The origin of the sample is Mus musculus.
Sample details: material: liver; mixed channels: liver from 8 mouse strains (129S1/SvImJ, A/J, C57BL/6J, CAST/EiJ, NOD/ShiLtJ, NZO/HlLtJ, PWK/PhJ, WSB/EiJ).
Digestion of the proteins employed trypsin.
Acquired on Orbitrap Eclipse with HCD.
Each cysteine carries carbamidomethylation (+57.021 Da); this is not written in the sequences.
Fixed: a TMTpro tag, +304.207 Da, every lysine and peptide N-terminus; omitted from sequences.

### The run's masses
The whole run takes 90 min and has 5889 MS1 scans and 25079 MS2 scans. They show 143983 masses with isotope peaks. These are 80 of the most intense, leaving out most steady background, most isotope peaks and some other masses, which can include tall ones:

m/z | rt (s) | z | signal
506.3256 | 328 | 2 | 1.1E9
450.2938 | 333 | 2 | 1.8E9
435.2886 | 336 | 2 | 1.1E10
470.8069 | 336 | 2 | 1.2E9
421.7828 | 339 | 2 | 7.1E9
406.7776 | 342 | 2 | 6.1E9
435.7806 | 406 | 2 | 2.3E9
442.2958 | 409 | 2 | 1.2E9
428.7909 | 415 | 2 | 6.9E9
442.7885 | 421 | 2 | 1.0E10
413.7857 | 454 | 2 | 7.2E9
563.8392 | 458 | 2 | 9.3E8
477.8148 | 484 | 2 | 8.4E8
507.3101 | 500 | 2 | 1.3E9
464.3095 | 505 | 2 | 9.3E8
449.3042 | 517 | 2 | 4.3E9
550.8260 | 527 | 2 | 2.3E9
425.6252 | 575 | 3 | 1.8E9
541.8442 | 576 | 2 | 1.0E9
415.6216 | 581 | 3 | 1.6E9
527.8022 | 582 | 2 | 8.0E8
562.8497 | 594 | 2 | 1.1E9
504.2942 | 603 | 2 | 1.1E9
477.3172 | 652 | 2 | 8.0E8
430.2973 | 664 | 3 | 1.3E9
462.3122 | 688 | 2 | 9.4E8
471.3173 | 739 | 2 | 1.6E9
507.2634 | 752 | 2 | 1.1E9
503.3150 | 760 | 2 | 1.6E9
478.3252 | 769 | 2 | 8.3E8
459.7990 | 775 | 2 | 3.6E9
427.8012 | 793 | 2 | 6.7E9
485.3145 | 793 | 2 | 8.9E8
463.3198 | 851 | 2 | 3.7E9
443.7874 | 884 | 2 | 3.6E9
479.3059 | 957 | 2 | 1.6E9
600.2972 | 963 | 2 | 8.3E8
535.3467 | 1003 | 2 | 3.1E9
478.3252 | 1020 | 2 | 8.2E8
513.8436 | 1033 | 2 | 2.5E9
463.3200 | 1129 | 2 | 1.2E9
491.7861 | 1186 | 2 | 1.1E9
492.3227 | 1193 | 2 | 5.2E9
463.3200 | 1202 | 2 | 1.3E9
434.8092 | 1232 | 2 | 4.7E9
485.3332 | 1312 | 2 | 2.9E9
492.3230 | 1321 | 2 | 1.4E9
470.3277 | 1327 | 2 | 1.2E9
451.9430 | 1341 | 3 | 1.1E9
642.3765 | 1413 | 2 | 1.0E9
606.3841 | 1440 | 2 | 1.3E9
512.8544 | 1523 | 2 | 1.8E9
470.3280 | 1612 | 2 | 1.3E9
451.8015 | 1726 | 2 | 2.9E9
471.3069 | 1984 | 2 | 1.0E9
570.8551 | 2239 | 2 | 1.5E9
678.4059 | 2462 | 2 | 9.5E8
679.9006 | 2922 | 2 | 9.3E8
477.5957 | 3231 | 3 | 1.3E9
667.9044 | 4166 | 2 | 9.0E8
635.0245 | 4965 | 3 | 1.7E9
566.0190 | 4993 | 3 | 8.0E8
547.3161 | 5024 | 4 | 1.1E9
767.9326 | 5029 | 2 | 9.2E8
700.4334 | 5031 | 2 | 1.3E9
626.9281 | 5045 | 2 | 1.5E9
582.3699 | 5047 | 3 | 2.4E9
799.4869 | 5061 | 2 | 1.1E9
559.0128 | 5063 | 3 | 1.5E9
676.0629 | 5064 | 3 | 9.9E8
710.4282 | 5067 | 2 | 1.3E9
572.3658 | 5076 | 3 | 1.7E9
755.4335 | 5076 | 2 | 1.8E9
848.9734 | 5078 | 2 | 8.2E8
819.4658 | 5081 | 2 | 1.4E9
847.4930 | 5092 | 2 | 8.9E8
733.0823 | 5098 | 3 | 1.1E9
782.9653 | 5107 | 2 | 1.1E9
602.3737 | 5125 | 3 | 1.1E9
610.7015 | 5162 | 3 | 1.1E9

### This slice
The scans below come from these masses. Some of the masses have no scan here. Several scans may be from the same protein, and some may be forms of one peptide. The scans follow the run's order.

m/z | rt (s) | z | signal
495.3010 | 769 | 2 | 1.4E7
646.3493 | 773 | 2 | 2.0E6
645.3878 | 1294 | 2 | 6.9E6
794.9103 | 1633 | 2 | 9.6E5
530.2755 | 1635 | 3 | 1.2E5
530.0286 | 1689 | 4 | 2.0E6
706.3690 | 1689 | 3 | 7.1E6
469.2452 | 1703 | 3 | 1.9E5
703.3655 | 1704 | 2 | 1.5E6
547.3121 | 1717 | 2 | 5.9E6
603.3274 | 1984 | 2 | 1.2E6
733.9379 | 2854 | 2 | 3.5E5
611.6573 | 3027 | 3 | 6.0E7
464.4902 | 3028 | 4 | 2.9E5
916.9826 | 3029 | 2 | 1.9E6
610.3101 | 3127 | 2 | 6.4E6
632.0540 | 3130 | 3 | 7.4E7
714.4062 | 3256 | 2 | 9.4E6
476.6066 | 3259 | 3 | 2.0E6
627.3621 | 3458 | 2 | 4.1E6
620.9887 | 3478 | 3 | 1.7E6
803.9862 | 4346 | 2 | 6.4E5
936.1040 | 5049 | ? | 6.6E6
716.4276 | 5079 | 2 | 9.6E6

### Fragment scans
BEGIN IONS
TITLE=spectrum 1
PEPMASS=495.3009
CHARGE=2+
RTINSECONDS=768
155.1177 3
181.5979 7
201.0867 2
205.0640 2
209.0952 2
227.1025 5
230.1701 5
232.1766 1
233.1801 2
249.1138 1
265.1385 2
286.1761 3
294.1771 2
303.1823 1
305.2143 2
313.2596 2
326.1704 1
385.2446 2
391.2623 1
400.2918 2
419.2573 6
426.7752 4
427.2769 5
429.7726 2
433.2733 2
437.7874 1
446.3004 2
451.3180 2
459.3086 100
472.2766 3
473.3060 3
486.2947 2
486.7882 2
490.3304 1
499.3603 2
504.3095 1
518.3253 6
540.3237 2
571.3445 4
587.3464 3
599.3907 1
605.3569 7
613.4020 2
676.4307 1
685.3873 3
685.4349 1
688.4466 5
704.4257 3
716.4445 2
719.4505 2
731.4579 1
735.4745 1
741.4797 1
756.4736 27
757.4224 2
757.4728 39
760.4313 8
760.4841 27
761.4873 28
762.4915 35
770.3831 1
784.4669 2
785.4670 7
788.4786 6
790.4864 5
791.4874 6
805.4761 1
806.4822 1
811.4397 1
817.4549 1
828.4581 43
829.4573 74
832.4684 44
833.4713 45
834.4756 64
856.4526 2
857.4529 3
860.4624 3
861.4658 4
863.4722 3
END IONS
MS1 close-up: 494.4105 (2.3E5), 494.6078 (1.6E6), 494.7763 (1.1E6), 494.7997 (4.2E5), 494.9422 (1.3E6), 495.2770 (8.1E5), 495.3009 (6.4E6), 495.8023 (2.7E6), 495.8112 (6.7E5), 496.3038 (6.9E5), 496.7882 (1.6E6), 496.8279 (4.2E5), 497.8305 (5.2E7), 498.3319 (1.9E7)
Annotated peaks: none made
Putative IDs: no reliable match

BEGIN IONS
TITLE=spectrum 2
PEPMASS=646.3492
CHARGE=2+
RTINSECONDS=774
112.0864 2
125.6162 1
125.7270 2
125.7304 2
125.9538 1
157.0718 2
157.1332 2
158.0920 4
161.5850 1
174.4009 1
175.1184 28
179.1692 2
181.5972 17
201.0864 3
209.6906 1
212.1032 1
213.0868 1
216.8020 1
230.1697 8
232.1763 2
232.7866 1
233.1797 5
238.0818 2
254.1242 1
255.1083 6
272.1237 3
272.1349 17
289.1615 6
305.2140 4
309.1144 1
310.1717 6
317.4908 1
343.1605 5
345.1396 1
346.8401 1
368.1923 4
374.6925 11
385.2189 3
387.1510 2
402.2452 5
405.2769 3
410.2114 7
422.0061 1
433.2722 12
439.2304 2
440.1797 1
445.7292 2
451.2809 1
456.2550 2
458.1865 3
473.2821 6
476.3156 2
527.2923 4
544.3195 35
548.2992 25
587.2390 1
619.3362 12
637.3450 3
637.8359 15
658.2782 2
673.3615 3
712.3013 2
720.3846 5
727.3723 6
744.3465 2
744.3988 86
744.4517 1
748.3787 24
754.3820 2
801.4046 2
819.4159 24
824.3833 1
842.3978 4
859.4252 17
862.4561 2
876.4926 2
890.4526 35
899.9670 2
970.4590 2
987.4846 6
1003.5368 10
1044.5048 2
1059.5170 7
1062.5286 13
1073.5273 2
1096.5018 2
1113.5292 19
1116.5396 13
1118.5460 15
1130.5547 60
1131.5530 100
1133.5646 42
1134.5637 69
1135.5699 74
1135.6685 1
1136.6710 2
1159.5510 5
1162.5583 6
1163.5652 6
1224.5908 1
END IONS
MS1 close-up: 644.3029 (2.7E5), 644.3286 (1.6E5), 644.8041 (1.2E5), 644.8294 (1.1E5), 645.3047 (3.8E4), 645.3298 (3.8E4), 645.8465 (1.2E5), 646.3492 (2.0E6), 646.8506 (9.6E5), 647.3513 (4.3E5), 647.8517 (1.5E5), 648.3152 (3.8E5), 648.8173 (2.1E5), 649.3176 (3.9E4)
Annotated peaks: 112.0864: R-NH3 immonium | 158.0920: y1-NH3+ | 175.1184: y1+ | 272.1237: internal AEA | 272.1349: y2-NH3+ | 289.1615: y2+ | 305.2140: tag ion | 343.1605: internal AEAA | 385.2189: y3-NH3+ | 387.1510: internal DAEA | 402.2452: y3+ | 405.2769: a1+ | 433.2722: b1+ | 456.2550: y4-NH3+ | 473.2821: y4+ | 527.2923: y5-NH3+ | 544.3195: y5+ | 548.2992: b2+ | 619.3362: b3+ | 637.3450: prec-H2O++ | 637.8359: prec-NH3++ | 673.3615: y6+ | 720.3846: a4+ | 727.3723: y7-NH3+ | 744.3988: y7+ | 748.3787: b4+ | 801.4046: b5-H2O+ | 819.4159: b5+ | 842.3978: y8-NH3+ | 859.4252: y8+ | 862.4561: a6+ | 890.4526: b6+ | 1003.5368: b7+
Putative IDs:
1. QDAEAAINR (0.99)
Protein: Ferritin heavy chain (Fth1, P09528)

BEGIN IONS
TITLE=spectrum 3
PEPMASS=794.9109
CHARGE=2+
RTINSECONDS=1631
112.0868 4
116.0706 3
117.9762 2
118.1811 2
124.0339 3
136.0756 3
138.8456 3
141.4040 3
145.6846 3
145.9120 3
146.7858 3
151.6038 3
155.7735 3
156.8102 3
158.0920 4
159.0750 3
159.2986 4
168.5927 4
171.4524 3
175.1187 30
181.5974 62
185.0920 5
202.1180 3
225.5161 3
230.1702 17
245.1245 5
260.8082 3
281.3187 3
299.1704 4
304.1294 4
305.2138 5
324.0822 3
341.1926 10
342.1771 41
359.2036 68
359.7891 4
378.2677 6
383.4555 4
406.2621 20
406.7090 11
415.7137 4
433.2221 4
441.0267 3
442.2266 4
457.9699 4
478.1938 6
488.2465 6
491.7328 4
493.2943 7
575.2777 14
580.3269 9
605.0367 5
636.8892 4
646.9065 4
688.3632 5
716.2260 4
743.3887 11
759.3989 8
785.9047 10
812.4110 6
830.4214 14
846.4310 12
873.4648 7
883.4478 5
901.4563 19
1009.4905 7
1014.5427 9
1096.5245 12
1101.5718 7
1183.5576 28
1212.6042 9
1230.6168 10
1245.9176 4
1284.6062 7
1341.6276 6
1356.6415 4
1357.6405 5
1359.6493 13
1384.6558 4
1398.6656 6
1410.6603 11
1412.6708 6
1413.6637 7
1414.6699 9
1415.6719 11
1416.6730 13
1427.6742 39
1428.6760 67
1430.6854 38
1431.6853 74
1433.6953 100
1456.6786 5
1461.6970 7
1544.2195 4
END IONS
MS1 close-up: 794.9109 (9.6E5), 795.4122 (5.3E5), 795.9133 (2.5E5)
Annotated peaks: 112.0868: R-NH3 immonium | 136.0756: Y immonium | 158.0920: y1-NH3+ | 175.1187: y1+ | 245.1245: y2-NH3+ | 305.2138: tag ion | 341.1926: y3-H2O+ | 342.1771: y3-NH3+ | 359.2036: y3+ | 378.2677: a1+ | 406.2621: b1+ | 488.2465: y4+ | 493.2943: b2+ | 575.2777: y5+ | 580.3269: b3+ | 688.3632: y6+ | 743.3887: b4+ | 759.3989: y7+ | 785.9047: prec-H2O++ | 812.4110: b5-H2O+ | 830.4214: b5+ | 846.4310: y8+ | 873.4648: a6+ | 883.4478: b6-H2O+ | 901.4563: b6+ | 1009.4905: y9+ | 1014.5427: b7+ | 1096.5245: y10+ | 1101.5718: b8+ | 1183.5576: y11+ | 1212.6042: b9-H2O+ | 1230.6168: b9+
Putative IDs:
1. TSSYSALSEPSR (0.99)
Protein: Enoyl-[acyl-carrier-protein] reductase, mitochondrial (Mecr, Q9DCS3)

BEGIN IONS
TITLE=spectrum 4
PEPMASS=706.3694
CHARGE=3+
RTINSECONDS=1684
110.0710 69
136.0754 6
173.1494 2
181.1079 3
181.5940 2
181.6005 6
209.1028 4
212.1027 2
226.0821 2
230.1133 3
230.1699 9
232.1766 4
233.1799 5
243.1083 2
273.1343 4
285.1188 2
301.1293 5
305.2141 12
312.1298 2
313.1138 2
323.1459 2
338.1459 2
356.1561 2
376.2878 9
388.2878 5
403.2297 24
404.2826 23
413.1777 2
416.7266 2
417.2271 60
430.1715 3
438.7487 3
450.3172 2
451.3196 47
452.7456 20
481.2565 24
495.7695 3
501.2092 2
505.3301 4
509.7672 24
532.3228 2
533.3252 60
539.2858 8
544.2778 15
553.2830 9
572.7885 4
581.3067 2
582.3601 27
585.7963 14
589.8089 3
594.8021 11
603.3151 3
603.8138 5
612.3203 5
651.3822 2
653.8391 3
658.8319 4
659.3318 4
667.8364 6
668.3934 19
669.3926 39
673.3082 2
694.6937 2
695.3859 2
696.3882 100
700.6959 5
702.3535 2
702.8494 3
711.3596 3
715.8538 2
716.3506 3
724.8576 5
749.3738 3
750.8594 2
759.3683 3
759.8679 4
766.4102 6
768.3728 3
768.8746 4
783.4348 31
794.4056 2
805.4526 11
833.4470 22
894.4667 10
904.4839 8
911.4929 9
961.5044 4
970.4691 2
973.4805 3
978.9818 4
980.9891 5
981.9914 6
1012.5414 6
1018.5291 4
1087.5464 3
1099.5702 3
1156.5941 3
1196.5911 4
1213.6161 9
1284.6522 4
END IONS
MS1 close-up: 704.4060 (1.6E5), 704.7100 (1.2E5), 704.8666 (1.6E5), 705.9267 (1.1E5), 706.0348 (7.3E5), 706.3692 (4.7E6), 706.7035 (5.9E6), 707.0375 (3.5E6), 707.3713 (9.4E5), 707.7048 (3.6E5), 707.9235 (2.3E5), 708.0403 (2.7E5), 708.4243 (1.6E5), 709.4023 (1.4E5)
Annotated peaks: 110.0710: H immonium | 136.0754: Y immonium | 181.1079: internal HA-CO | 209.1028: internal HA | 212.1027: internal TQ-H2O | 230.1133: internal TQ | 243.1083: internal QN | 273.1343: internal YH-CO | 301.1293: internal YH | 305.2141: tag ion | 323.1459: internal HAGG | 376.2878: a1+ | 404.2826: b1+ | 417.2271: b4++ | 430.1715: internal EYH | 451.3196: y1+ | 452.7456: b5++ | 481.2565: b6++ | 501.2092: internal EYHA | 505.3301: a2+ | 509.7672: b7++ | 533.3252: b2+ | 544.2778: b8-H2O++ | 553.2830: b8++ | 582.3601: y2+ | 594.8021: b9-H2O++ | 651.3822: y3-H2O+ | 658.8319: b10-H2O++ | 659.3318: b10-H2O++ iso1 | 667.8364: b10++ | 668.3934: a3+ | 669.3926: y3+ | 696.3882: b3+ | 700.6959: prec-NH3+++ | 702.3535: y11-H2O++ | 702.8494: y11-NH3++ | 711.3596: y11++ | 715.8538: b11-H2O++ | 716.3506: b11-NH3++ | 724.8576: b11++ | 759.3683: b12-H2O++ | 759.8679: b12-NH3++ | 766.4102: y4-NH3+ | 768.3728: b12++ | 768.8746: b12++ iso1 | 783.4348: y4+ | 805.4526: a4+ | 833.4470: b4+ | 894.4667: y5-NH3+ | 904.4839: b5+ | 911.4929: y5+ | 961.5044: b6+ | 1012.5414: y6+ | 1018.5291: b7+ | 1087.5464: b8-H2O+ | 1099.5702: y7+ | 1156.5941: y8+ | 1196.5911: y9-NH3+ | 1213.6161: y9+ | 1284.6522: y10+
Putative IDs:
1. VEYHAGGSTQNSMK (0.99)
Protein: Adenosine kinase (Adk, P55264)

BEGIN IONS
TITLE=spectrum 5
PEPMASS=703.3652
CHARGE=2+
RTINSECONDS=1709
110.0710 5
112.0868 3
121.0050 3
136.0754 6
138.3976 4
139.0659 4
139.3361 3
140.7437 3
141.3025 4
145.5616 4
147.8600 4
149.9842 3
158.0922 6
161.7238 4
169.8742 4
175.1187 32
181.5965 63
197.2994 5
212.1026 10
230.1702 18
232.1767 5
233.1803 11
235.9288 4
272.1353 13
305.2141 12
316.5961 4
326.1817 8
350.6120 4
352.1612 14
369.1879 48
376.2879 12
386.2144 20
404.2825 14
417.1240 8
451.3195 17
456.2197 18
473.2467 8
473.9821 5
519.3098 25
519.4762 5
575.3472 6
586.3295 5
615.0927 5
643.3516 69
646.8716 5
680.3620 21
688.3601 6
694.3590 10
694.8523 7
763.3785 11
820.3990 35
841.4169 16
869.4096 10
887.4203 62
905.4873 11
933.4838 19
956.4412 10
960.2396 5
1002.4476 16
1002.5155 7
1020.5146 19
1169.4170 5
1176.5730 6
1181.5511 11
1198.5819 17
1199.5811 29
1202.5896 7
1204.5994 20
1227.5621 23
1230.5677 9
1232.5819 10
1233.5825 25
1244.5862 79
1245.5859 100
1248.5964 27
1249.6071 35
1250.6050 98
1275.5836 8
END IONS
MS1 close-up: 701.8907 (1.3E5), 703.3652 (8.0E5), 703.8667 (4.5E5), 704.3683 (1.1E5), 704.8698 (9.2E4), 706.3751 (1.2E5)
Annotated peaks: 112.0868: R-NH3 immonium | 158.0922: y1-NH3+ | 175.1187: y1+ | 272.1353: y2-NH3+ | 305.2141: tag ion | 369.1879: y3-NH3+ | 376.2879: a1+ | 386.2144: y3+ | 404.2825: b1+ | 417.1240: internal DS[Formyl]EG | 456.2197: y4-NH3+ | 473.2467: y4+ | 519.3098: b2+ | 586.3295: y5+ | 643.3516: y6+ | 694.3590: prec-H2O++ | 694.8523: prec-NH3++ | 763.3785: b4+ | 820.3990: b5+ | 869.4096: y8-H2O+ | 887.4203: y8+ | 905.4873: a6+ | 933.4838: b6+ | 1002.4476: y9+ | 1020.5146: b7+
Putative IDs:
1. VDS[Formyl]EGISPNR (0.90)
Protein: Peroxisomal multifunctional enzyme type 2 (Hsd17b4, P51660)

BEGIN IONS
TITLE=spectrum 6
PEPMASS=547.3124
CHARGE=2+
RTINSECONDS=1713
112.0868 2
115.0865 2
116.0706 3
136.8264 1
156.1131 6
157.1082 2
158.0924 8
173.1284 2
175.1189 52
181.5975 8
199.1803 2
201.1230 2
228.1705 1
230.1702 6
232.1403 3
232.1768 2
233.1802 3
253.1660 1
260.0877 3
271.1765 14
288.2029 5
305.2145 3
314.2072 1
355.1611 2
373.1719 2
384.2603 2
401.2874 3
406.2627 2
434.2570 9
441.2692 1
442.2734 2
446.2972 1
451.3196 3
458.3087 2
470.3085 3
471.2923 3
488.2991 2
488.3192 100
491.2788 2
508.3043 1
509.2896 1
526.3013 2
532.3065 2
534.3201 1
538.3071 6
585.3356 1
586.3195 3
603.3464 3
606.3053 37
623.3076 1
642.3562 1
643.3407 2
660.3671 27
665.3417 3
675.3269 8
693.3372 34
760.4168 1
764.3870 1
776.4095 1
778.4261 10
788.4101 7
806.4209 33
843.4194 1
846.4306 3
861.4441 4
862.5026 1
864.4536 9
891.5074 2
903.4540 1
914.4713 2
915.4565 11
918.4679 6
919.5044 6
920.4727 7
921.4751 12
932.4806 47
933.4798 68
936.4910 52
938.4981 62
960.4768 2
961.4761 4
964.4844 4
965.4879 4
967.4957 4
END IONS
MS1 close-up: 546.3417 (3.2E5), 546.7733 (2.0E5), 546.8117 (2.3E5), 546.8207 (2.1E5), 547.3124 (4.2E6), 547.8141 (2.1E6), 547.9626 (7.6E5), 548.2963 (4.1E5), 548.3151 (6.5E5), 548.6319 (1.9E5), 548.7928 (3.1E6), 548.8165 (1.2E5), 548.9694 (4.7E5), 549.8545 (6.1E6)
Annotated peaks: 112.0868: R-NH3 immonium | 157.1082: y1-H2O+ | 158.0924: y1-NH3+ | 173.1284: internal SL-CO | 175.1189: y1+ | 201.1230: internal SL | 260.0877: internal GDS | 271.1765: y2-NH3+ | 288.2029: y2+ | 305.2145: tag ion | 314.2072: internal SLL | 373.1719: internal GDSL | 384.2603: y3-NH3+ | 401.2874: y3+ | 406.2627: a1+ | 434.2570: b1+ | 470.3085: y4-H2O+ | 471.2923: y4-NH3+ | 488.3192: y4+ | 491.2788: b2+ | 538.3071: prec-H2O++ | 585.3356: y5-H2O+ | 586.3195: y5-NH3+ | 603.3464: y5+ | 606.3053: b3+ | 642.3562: y6-H2O+ | 643.3407: y6-NH3+ | 660.3671: y6+ | 665.3417: a4+ | 675.3269: b4-H2O+ | 693.3372: b4+ | 778.4261: a5+ | 788.4101: b5-H2O+ | 806.4209: b5+ | 891.5074: a6+ | 919.5044: b6+
Putative IDs:
1. EGDSLLR (0.99)
Protein: Protein transport protein Sec31A (Sec31a, Q3UPL0)

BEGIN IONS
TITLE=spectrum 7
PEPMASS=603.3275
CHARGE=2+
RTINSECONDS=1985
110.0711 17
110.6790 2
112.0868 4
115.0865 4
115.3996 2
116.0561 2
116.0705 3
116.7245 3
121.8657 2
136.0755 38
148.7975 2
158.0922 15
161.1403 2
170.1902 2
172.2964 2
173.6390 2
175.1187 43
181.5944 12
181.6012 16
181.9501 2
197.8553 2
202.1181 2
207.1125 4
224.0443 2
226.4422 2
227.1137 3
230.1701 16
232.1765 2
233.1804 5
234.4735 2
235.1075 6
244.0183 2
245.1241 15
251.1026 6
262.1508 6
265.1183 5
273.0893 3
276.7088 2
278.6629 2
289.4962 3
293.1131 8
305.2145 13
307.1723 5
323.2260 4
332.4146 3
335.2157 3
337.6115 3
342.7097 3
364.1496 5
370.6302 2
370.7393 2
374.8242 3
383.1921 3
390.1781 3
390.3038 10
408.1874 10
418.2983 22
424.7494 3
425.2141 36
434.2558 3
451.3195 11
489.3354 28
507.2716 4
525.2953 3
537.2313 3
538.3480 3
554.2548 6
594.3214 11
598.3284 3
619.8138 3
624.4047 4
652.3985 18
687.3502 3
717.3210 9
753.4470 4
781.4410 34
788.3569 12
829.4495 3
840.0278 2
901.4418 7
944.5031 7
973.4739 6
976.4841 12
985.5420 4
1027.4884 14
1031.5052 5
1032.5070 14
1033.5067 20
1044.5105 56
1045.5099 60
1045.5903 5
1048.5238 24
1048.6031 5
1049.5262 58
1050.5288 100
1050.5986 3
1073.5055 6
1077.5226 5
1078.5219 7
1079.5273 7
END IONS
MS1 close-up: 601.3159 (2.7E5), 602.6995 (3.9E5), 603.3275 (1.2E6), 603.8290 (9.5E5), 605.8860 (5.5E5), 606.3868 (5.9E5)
Annotated peaks: 112.0868: R-NH3 immonium | 136.0755: Y immonium | 158.0922: y1-NH3+ | 175.1187: y1+ | 245.1241: y2-NH3+ | 262.1508: y2+ | 305.2145: tag ion | 364.1496: internal AYE | 390.3038: a1+ | 408.1874: y3-NH3+ | 418.2983: b1+ | 425.2141: y3+ | 489.3354: b2+ | 537.2313: y4-NH3+ | 554.2548: y4+ | 594.3214: prec-H2O++ | 624.4047: a3+ | 652.3985: b3+ | 717.3210: y5+ | 753.4470: a4+ | 781.4410: b4+ | 788.3569: y6+ | 944.5031: b5+
Putative IDs:
1. LAYEYSR (0.99)
Protein: Mitochondrial ornithine transporter 1 (Slc25a15, Q9WVD5)

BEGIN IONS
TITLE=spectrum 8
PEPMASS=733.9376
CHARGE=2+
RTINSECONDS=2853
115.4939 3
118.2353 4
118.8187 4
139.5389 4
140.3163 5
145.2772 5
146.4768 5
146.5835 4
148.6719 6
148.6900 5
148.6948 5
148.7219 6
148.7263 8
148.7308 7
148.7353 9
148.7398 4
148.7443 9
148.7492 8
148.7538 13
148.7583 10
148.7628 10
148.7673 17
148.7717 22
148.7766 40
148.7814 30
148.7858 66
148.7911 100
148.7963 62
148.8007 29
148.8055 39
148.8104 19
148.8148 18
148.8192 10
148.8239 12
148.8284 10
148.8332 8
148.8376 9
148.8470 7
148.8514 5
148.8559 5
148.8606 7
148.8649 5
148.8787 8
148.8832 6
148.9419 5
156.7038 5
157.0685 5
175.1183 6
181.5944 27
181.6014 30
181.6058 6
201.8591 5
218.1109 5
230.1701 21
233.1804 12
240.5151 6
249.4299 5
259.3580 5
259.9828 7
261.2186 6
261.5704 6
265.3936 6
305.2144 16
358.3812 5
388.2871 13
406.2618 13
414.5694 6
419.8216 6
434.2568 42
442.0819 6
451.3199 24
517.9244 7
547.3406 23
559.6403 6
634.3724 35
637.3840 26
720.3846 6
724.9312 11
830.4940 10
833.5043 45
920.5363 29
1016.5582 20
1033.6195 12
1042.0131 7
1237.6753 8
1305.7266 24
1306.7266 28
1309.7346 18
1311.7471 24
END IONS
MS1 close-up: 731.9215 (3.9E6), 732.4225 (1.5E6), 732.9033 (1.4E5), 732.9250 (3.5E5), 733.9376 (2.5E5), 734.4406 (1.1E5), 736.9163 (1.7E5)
Annotated peaks: 305.2144: tag ion | 406.2618: a1+ | 434.2568: b1+ | 451.3199: y1+ | 547.3406: b2+ | 634.3724: b3+ | 637.3840: y3+ | 724.9312: prec-H2O++ | 830.4940: b5+ | 833.5043: y5+ | 920.5363: y6+ | 1016.5582: b7+ | 1033.6195: y7+
Putative IDs:
1. EISPVGEK (0.99)
Protein: Leucine-rich repeat flightless-interacting protein 1 (Lrrfip1, Q3UZ39)

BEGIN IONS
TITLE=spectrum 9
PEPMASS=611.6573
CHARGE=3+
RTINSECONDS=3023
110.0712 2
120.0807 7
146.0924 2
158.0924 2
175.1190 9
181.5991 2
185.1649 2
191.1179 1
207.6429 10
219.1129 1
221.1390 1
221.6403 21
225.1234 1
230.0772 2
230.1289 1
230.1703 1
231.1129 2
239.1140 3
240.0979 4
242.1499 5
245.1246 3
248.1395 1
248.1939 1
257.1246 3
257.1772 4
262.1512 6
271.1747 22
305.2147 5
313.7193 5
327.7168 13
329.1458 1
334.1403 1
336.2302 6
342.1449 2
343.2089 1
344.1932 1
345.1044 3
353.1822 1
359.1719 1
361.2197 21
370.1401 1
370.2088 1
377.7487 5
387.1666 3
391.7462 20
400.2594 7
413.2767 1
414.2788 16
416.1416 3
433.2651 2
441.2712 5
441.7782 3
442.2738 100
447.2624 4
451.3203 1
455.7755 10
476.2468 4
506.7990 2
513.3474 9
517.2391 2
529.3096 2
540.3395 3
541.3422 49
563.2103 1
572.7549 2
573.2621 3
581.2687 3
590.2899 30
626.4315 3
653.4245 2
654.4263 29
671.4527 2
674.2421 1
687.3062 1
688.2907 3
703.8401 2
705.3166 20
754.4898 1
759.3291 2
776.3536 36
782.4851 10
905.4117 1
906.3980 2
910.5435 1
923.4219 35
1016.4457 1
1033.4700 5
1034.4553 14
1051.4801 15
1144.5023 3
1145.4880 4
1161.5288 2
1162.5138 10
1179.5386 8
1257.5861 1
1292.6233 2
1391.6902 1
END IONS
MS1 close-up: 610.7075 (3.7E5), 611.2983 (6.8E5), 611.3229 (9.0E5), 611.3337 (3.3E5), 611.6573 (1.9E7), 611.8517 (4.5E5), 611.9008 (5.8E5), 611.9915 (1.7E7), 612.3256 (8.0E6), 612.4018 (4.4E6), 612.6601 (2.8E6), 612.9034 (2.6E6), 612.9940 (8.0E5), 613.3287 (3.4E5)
Annotated peaks: 110.0712: H immonium | 120.0807: F immonium | 158.0924: y1-NH3+ | 175.1190: y1+ | 191.1179: internal FA-CO | 219.1129: internal FA | 221.6403: b1++ | 230.0772: internal DN | 242.1499: internal LQ | 245.1246: y2-NH3+ | 257.1246: internal QQ | 262.1512: y2+ | 271.1747: b2++ | 305.2147: tag ion | 327.7168: b3++ | 329.1458: internal NDV | 334.1403: internal FAD | 343.2089: y3-H2O+ | 344.1932: y3-NH3+ | 345.1044: internal DND | 361.2197: y3+ | 370.2088: internal LQQ | 391.7462: b4++ | 414.2788: a1+ | 416.1416: internal ADND | 442.2738: b1+ | 447.2624: b5-NH3++ | 455.7755: b5++ | 476.2468: y4+ | 513.3474: a2+ | 517.2391: y9-H2O++ | 529.3096: b6++ | 541.3422: b2+ | 573.2621: y5-NH3+ | 581.2687: y10-H2O++ | 590.2899: y5+ | 626.4315: a3+ | 654.4263: b3+ | 687.3062: y6-H2O+ | 688.2907: y6-NH3+ | 705.3166: y6+ | 754.4898: a4+ | 759.3291: y7-NH3+ | 776.3536: y7+ | 782.4851: b4+ | 905.4117: y8-H2O+ | 906.3980: y8-NH3+ | 910.5435: b5+ | 923.4219: y8+ | 1033.4700: y9-H2O+ | 1034.4553: y9-NH3+ | 1051.4801: y9+ | 1161.5288: y10-H2O+ | 1162.5138: y10-NH3+ | 1179.5386: y10+ | 1292.6233: y11+ | 1391.6902: y12+
Putative IDs:
1. HVLQQFADNDVSR (0.99)
Protein: Peroxisomal multifunctional enzyme type 2 (Hsd17b4, P51660)

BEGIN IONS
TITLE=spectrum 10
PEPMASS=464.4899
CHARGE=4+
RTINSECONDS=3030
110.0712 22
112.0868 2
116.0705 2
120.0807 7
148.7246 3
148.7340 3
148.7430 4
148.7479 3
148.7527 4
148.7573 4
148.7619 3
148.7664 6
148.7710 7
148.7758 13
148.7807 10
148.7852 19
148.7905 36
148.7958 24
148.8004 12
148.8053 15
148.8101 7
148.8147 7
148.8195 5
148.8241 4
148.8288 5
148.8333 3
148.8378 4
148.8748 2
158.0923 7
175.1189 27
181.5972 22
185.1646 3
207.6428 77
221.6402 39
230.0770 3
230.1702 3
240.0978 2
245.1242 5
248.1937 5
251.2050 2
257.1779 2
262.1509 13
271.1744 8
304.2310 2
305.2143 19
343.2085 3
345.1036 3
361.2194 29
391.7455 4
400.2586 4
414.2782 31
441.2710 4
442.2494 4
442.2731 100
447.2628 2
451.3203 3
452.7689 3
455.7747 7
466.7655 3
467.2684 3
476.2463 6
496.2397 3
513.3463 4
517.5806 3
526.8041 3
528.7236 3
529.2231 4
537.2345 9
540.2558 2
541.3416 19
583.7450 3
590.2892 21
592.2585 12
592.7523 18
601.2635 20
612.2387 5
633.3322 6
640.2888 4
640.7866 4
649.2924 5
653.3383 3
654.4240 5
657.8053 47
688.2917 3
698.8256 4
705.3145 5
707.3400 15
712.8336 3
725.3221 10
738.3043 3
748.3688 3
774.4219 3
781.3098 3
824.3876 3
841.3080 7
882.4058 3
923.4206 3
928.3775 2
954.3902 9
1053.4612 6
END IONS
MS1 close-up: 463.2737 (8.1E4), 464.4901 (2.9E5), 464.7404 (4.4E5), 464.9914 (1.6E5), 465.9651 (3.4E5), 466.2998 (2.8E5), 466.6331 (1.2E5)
Annotated peaks: none made
Putative IDs: unidentified

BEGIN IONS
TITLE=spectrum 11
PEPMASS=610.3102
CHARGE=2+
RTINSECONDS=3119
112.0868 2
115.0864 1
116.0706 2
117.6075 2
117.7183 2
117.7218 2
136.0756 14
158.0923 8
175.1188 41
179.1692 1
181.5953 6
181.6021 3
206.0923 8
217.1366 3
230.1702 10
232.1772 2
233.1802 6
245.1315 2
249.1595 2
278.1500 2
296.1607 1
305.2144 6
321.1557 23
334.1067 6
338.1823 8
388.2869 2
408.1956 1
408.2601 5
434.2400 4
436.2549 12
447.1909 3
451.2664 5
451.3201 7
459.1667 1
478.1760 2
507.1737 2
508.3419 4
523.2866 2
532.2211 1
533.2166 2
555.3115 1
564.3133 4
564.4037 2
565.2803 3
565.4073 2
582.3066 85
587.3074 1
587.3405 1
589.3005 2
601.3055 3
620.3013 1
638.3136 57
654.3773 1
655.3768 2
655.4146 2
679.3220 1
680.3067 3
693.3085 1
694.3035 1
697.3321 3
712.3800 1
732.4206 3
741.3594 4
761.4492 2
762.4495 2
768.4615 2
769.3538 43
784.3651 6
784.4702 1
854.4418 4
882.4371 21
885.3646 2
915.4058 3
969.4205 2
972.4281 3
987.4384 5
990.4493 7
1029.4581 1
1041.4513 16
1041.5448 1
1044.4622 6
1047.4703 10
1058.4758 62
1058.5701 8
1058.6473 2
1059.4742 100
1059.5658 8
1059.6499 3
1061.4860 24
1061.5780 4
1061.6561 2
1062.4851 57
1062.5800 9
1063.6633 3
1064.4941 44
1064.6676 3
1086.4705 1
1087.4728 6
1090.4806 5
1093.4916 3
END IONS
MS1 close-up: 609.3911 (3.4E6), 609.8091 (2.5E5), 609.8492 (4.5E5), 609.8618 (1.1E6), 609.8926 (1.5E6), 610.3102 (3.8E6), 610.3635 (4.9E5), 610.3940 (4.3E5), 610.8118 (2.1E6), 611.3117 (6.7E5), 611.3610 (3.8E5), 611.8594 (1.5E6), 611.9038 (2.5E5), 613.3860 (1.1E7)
Annotated peaks: 112.0868: R-NH3 immonium | 136.0756: Y immonium | 158.0923: y1-NH3+ | 175.1188: y1+ | 305.2144: tag ion | 321.1557: y2-NH3+ | 334.1067: internal SDM | 338.1823: y2+ | 408.1956: internal MIY | 408.2601: a1+ | 434.2400: y3-NH3+ | 436.2549: b1+ | 447.1909: internal SDMI | 451.2664: y3+ | 523.2866: b2+ | 565.2803: y4-NH3+ | 582.3066: y4+ | 601.3055: prec-H2O++ | 620.3013: b3-H2O+ | 638.3136: b3+ | 679.3220: y5-H2O+ | 680.3067: y5-NH3+ | 697.3321: y5+ | 741.3594: a4+ | 769.3538: b4+ | 784.3651: y6+ | 854.4418: a5+ | 882.4371: b5+
Putative IDs:
1. MSDMIYR (0.99)
Protein: Cytochrome P450 4V2 (Cyp4v2, Q9DBW0)

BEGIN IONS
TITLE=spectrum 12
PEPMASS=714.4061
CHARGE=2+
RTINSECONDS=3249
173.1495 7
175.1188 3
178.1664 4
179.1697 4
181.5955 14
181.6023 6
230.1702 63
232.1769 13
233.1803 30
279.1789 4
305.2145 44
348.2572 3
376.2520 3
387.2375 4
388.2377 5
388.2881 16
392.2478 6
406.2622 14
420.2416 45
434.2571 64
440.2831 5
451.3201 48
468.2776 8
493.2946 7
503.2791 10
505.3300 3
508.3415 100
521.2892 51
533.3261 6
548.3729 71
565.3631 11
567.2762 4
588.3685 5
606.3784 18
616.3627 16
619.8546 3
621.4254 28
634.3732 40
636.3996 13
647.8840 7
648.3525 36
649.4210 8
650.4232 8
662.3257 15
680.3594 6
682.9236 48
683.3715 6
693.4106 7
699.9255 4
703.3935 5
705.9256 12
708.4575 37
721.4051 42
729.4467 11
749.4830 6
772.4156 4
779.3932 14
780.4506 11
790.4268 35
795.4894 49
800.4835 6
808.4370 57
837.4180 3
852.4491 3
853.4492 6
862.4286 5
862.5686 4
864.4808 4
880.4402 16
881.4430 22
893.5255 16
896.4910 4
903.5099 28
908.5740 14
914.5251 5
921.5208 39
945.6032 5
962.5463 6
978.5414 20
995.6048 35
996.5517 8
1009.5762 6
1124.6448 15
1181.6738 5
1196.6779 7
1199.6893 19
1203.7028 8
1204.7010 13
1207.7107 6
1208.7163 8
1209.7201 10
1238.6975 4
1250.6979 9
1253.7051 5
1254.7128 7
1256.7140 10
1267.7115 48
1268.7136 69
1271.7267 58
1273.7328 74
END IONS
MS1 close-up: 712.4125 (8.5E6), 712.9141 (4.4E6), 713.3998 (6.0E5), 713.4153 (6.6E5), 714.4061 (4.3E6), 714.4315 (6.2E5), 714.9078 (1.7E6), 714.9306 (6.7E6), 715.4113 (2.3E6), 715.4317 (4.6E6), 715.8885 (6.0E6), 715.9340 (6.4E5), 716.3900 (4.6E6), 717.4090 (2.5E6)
Annotated peaks: 305.2145: tag ion | 392.2478: a1+ | 420.2416: b1+ | 451.3201: y1+ | 505.3300: a2+ | 533.3261: b2+ | 548.3729: y2+ | 648.3525: b3+ | 649.4210: y3+ | 779.3932: b4+ | 852.4491: a5+ | 862.4286: b5-H2O+ | 880.4402: b5+
Putative IDs:
1. DIDMTPK (0.90)
Protein: Cytochrome P450 2C40 (Cyp2c40, P56657)

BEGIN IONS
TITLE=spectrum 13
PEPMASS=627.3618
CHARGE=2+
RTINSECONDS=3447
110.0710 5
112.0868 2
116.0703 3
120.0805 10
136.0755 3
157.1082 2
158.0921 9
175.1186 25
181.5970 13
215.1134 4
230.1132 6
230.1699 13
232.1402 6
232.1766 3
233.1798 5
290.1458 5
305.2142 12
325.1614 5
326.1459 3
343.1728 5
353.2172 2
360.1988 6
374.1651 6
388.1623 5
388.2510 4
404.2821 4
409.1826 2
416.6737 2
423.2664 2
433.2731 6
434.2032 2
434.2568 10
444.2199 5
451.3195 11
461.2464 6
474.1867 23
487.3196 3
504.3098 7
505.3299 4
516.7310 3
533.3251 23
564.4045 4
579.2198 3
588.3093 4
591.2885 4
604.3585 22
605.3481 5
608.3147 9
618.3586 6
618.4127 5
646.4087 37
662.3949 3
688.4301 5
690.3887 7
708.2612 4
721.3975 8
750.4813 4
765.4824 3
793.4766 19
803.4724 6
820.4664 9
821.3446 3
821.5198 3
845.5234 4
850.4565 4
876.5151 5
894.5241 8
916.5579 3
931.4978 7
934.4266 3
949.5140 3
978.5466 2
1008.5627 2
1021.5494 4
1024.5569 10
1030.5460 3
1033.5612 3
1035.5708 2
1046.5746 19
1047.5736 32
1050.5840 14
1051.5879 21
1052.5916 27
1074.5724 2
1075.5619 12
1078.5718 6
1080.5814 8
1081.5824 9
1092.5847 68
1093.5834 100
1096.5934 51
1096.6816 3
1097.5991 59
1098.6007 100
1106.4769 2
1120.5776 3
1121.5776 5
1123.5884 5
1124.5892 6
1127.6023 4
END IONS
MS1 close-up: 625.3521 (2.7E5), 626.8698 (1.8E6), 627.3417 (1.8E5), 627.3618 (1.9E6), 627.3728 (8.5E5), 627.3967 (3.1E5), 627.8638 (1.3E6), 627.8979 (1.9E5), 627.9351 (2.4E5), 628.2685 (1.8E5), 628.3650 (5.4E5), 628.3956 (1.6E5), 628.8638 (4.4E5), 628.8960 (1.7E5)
Annotated peaks: 112.0868: R-NH3 immonium | 120.0805: F immonium | 157.1082: y1-H2O+ | 158.0921: y1-NH3+ | 175.1186: y1+ | 215.1134: y2-NH3+ | 232.1402: y2+ | 305.2142: tag ion | 343.1728: y3-NH3+ | 360.1988: y3+ | 434.2032: internal FTQG | 434.2568: b1+ | 444.2199: y4-NH3+ | 461.2464: y4+ | 505.3299: a2+ | 533.3251: b2+ | 591.2885: y5-NH3+ | 608.3147: y5+ | 618.3586: prec-H2O++ | 618.4127: a3+ | 646.4087: b3+ | 721.3975: y6+ | 765.4824: a4+ | 793.4766: b4+ | 820.4664: y7+ | 876.5151: b5-H2O+ | 894.5241: b5+
Putative IDs:
1. T[Formyl]VIFTQGR (0.90)
Protein: Adenosine kinase (Adk, P55264)

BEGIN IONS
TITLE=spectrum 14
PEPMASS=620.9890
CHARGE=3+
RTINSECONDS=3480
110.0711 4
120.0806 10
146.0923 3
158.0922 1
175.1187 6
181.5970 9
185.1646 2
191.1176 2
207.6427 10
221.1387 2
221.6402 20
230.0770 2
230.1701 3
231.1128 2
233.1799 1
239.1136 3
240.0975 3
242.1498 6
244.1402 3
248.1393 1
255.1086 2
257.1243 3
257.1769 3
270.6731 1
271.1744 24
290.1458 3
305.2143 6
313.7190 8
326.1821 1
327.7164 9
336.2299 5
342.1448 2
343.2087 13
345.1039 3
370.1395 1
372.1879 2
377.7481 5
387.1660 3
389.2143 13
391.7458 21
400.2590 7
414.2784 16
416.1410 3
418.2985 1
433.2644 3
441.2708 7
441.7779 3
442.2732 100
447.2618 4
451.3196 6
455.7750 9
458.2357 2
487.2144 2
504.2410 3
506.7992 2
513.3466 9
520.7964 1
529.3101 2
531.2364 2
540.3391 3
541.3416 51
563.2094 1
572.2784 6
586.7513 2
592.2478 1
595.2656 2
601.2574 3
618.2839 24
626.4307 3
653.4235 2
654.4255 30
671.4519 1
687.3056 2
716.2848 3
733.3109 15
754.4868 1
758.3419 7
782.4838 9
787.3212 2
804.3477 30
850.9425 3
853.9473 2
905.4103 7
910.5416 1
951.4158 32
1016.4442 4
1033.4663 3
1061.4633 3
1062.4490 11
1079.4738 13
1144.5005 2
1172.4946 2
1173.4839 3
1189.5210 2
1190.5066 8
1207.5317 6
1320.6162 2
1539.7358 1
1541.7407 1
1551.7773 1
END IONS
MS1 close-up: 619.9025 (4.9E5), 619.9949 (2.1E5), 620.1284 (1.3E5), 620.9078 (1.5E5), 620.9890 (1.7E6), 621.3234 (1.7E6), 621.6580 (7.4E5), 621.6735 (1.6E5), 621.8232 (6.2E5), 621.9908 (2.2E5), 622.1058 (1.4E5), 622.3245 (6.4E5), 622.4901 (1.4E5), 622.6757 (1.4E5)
Relative to scan 9, the neutral mass is about 28.00 Da heavier. The peaks in common include scan 9's b3+, b3++, b4+, b4++, b5+, b5++, b6++ and y1+. Moved by the same mass: that scan's y2+ to 290.1458, y3+ to 389.2143, y4+ to 504.2410, y5+ to 618.2839, y6+ to 733.3109.
Annotated peaks: 110.0711: H immonium | 120.0806: F immonium | 158.0922: y1-NH3+ | 175.1187: y1+ | 221.6402: b1++ | 230.0770: internal DN | 242.1498: internal LQ | 257.1243: internal QQ | 271.1744: b2++ | 290.1458: y2+ | 305.2143: tag ion | 327.7164: b3++ | 345.1039: internal DND | 372.1879: y3-NH3+ | 389.2143: y3+ | 391.7458: b4++ | 414.2784: a1+ | 416.1410: internal ADND | 442.2732: b1+ | 447.2618: b5-NH3++ | 455.7750: b5++ | 487.2144: y4-NH3+ | 504.2410: y4+ | 513.3466: a2+ | 520.7964: b6-NH3++ | 529.3101: b6++ | 531.2364: y9-H2O++ | 541.3416: b2+ | 595.2656: y10-H2O++ | 601.2574: y5-NH3+ | 618.2839: y5+ | 626.4307: a3+ | 654.4255: b3+ | 716.2848: y6-NH3+ | 733.3109: y6+ | 754.4868: a4+ | 782.4838: b4+ | 787.3212: y7-NH3+ | 804.3477: y7+ | 910.5416: b5+ | 951.4158: y8+ | 1061.4633: y9-H2O+ | 1062.4490: y9-NH3+ | 1079.4738: y9+ | 1189.5210: y10-H2O+ | 1190.5066: y10-NH3+ | 1207.5317: y10+ | 1320.6162: y11+
Putative IDs:
1. HVLQQFADNDVS[Formyl]R (0.90)
Protein: Peroxisomal multifunctional enzyme type 2 (Hsd17b4, P51660)

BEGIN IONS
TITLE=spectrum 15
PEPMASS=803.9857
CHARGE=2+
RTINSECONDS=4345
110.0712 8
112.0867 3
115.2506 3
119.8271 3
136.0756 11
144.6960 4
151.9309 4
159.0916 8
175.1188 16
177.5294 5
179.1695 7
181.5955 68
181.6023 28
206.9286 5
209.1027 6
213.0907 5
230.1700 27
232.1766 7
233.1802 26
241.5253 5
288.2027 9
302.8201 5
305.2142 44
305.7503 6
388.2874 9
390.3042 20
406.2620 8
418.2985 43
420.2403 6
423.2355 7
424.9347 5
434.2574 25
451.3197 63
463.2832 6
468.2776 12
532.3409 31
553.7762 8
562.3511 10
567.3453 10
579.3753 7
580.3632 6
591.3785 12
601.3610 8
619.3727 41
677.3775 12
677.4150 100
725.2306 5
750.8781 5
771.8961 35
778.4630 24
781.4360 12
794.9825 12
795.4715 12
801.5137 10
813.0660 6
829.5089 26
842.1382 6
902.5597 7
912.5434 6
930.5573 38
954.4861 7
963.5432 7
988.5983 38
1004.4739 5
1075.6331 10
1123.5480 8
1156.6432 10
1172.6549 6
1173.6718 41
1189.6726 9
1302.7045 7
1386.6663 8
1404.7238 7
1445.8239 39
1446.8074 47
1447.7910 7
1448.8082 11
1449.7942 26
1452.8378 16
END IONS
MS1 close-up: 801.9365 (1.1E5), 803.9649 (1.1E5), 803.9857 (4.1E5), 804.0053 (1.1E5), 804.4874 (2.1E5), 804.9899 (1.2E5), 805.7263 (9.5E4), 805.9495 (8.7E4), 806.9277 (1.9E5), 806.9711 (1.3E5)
Annotated peaks: 305.2142: tag ion | 390.3042: a1+ | 418.2985: b1+ | 451.3197: y1+ | 532.3409: b2+ | 562.3511: y2-H2O+ | 580.3632: y2+ | 591.3785: a3+ | 601.3610: b3-H2O+ | 619.3727: b3+ | 677.4150: y3+ | 778.4630: y4+ | 794.9825: prec-H2O++ | 795.4715: prec-NH3++ | 801.5137: a5+ | 829.5089: b5+ | 902.5597: a6+ | 912.5434: b6-H2O+ | 930.5573: b6+ | 988.5983: y6+ | 1075.6331: y7+ | 1156.6432: b8+ | 1172.6549: y8-NH3+ | 1189.6726: y8+
Putative IDs:
1. LNSPLTPEK (0.99)
Protein: Aldehyde oxidase 1 (Aox1, O54754)

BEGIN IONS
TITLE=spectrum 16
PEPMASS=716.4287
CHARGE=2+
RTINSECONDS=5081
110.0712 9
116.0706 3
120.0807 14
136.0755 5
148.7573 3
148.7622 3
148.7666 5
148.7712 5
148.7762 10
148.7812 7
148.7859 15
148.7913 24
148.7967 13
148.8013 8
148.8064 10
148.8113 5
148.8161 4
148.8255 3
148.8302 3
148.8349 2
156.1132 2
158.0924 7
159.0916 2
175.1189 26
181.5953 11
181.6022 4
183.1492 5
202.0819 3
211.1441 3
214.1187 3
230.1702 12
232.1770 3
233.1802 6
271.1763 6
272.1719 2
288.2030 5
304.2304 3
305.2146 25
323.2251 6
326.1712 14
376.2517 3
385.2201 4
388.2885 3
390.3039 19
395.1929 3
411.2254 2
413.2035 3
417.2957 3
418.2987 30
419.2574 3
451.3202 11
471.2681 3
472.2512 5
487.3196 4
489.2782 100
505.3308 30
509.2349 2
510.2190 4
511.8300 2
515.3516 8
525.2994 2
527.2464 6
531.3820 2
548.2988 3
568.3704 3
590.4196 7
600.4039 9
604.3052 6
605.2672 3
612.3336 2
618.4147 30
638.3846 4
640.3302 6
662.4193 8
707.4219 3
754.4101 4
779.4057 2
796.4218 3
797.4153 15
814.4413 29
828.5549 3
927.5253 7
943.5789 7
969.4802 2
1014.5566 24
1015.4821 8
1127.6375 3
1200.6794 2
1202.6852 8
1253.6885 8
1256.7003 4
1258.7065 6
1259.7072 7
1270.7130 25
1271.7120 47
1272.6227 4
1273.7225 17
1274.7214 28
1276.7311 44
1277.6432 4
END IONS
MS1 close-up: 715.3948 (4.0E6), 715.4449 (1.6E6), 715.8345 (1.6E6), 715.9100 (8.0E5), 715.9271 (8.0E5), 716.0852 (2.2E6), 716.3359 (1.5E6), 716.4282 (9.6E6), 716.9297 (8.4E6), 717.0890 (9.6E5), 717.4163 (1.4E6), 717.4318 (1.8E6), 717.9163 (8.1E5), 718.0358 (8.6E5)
Annotated peaks: 158.0924: y1-NH3+ | 175.1189: y1+ | 183.1492: internal IP-CO | 202.0819: internal SN | 211.1441: internal IP | 271.1763: y2-NH3+ | 288.2030: y2+ | 305.2146: tag ion | 326.1712: internal PLD | 385.2201: y3-NH3+ | 390.3039: a1+ | 413.2035: internal PLDS | 418.2987: b1+ | 471.2681: y4-H2O+ | 472.2512: y4-NH3+ | 487.3196: b2-H2O+ | 489.2782: y4+ | 505.3308: b2+ | 527.2464: internal PLDSN | 590.4196: a3+ | 600.4039: b3-H2O+ | 604.3052: y5+ | 618.4147: b3+ | 640.3302: internal PLDSNL | 707.4219: prec-H2O++ | 797.4153: y7-NH3+ | 814.4413: y7+ | 828.5549: b5+ | 927.5253: y8+ | 943.5789: b6+ | 1014.5566: y9+ | 1127.6375: b8-NH3+
Putative IDs:
1. ISIPLDSNLR (0.99)
Protein: Solute carrier family 22 member 27 (Slc22a27, Q76M72) (or a close relative)

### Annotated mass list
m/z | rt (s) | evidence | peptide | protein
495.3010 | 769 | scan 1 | unknown | -
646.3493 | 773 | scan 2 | QDAEAAINR | Fth1
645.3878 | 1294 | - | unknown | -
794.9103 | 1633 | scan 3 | TSSYSALSEPSR | Mecr
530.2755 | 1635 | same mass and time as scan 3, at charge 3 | TSSYSALSEPSR | Mecr
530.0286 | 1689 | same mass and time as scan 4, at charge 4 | VEYHAGGSTQNSMK | Adk
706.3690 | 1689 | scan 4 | VEYHAGGSTQNSMK | Adk
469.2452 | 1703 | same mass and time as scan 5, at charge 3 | VDS[Formyl]EGISPNR | Hsd17b4
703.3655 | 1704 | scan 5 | VDS[Formyl]EGISPNR | Hsd17b4
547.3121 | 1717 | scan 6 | EGDSLLR | Sec31a
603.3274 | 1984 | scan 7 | LAYEYSR | Slc25a15
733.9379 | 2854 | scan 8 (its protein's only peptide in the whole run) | EISPVGEK | Lrrfip1 (rests on one peptide)
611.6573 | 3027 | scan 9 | HVLQQFADNDVSR | Hsd17b4
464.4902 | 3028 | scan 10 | unknown | -
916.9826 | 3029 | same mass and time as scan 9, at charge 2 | HVLQQFADNDVSR | Hsd17b4
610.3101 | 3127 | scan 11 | MSDMIYR | Cyp4v2
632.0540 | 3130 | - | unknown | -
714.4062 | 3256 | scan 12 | DIDMTPK | Cyp2c40
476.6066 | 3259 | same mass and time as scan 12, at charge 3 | DIDMTPK | Cyp2c40
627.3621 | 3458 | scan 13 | T[Formyl]VIFTQGR | Adk
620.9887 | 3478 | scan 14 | HVLQQFADNDVS[Formyl]R | Hsd17b4
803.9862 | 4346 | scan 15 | LNSPLTPEK | Aox1
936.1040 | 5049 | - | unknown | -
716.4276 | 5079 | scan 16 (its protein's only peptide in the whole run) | ISIPLDSNLR | Slc22a27 (or a close relative) (rests on one peptide)

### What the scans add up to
- Scans 4 and 13: 2 peptides of Adenosine kinase (Adk, P55264). These scans cover residues 74-87 and 277-284 of its 361 residues.
- Scans 5, 9 and 14: 2 peptides of Peroxisomal multifunctional enzyme type 2 (Hsd17b4, P51660). These scans cover residues 302-311 and 542-554 of its 735 residues.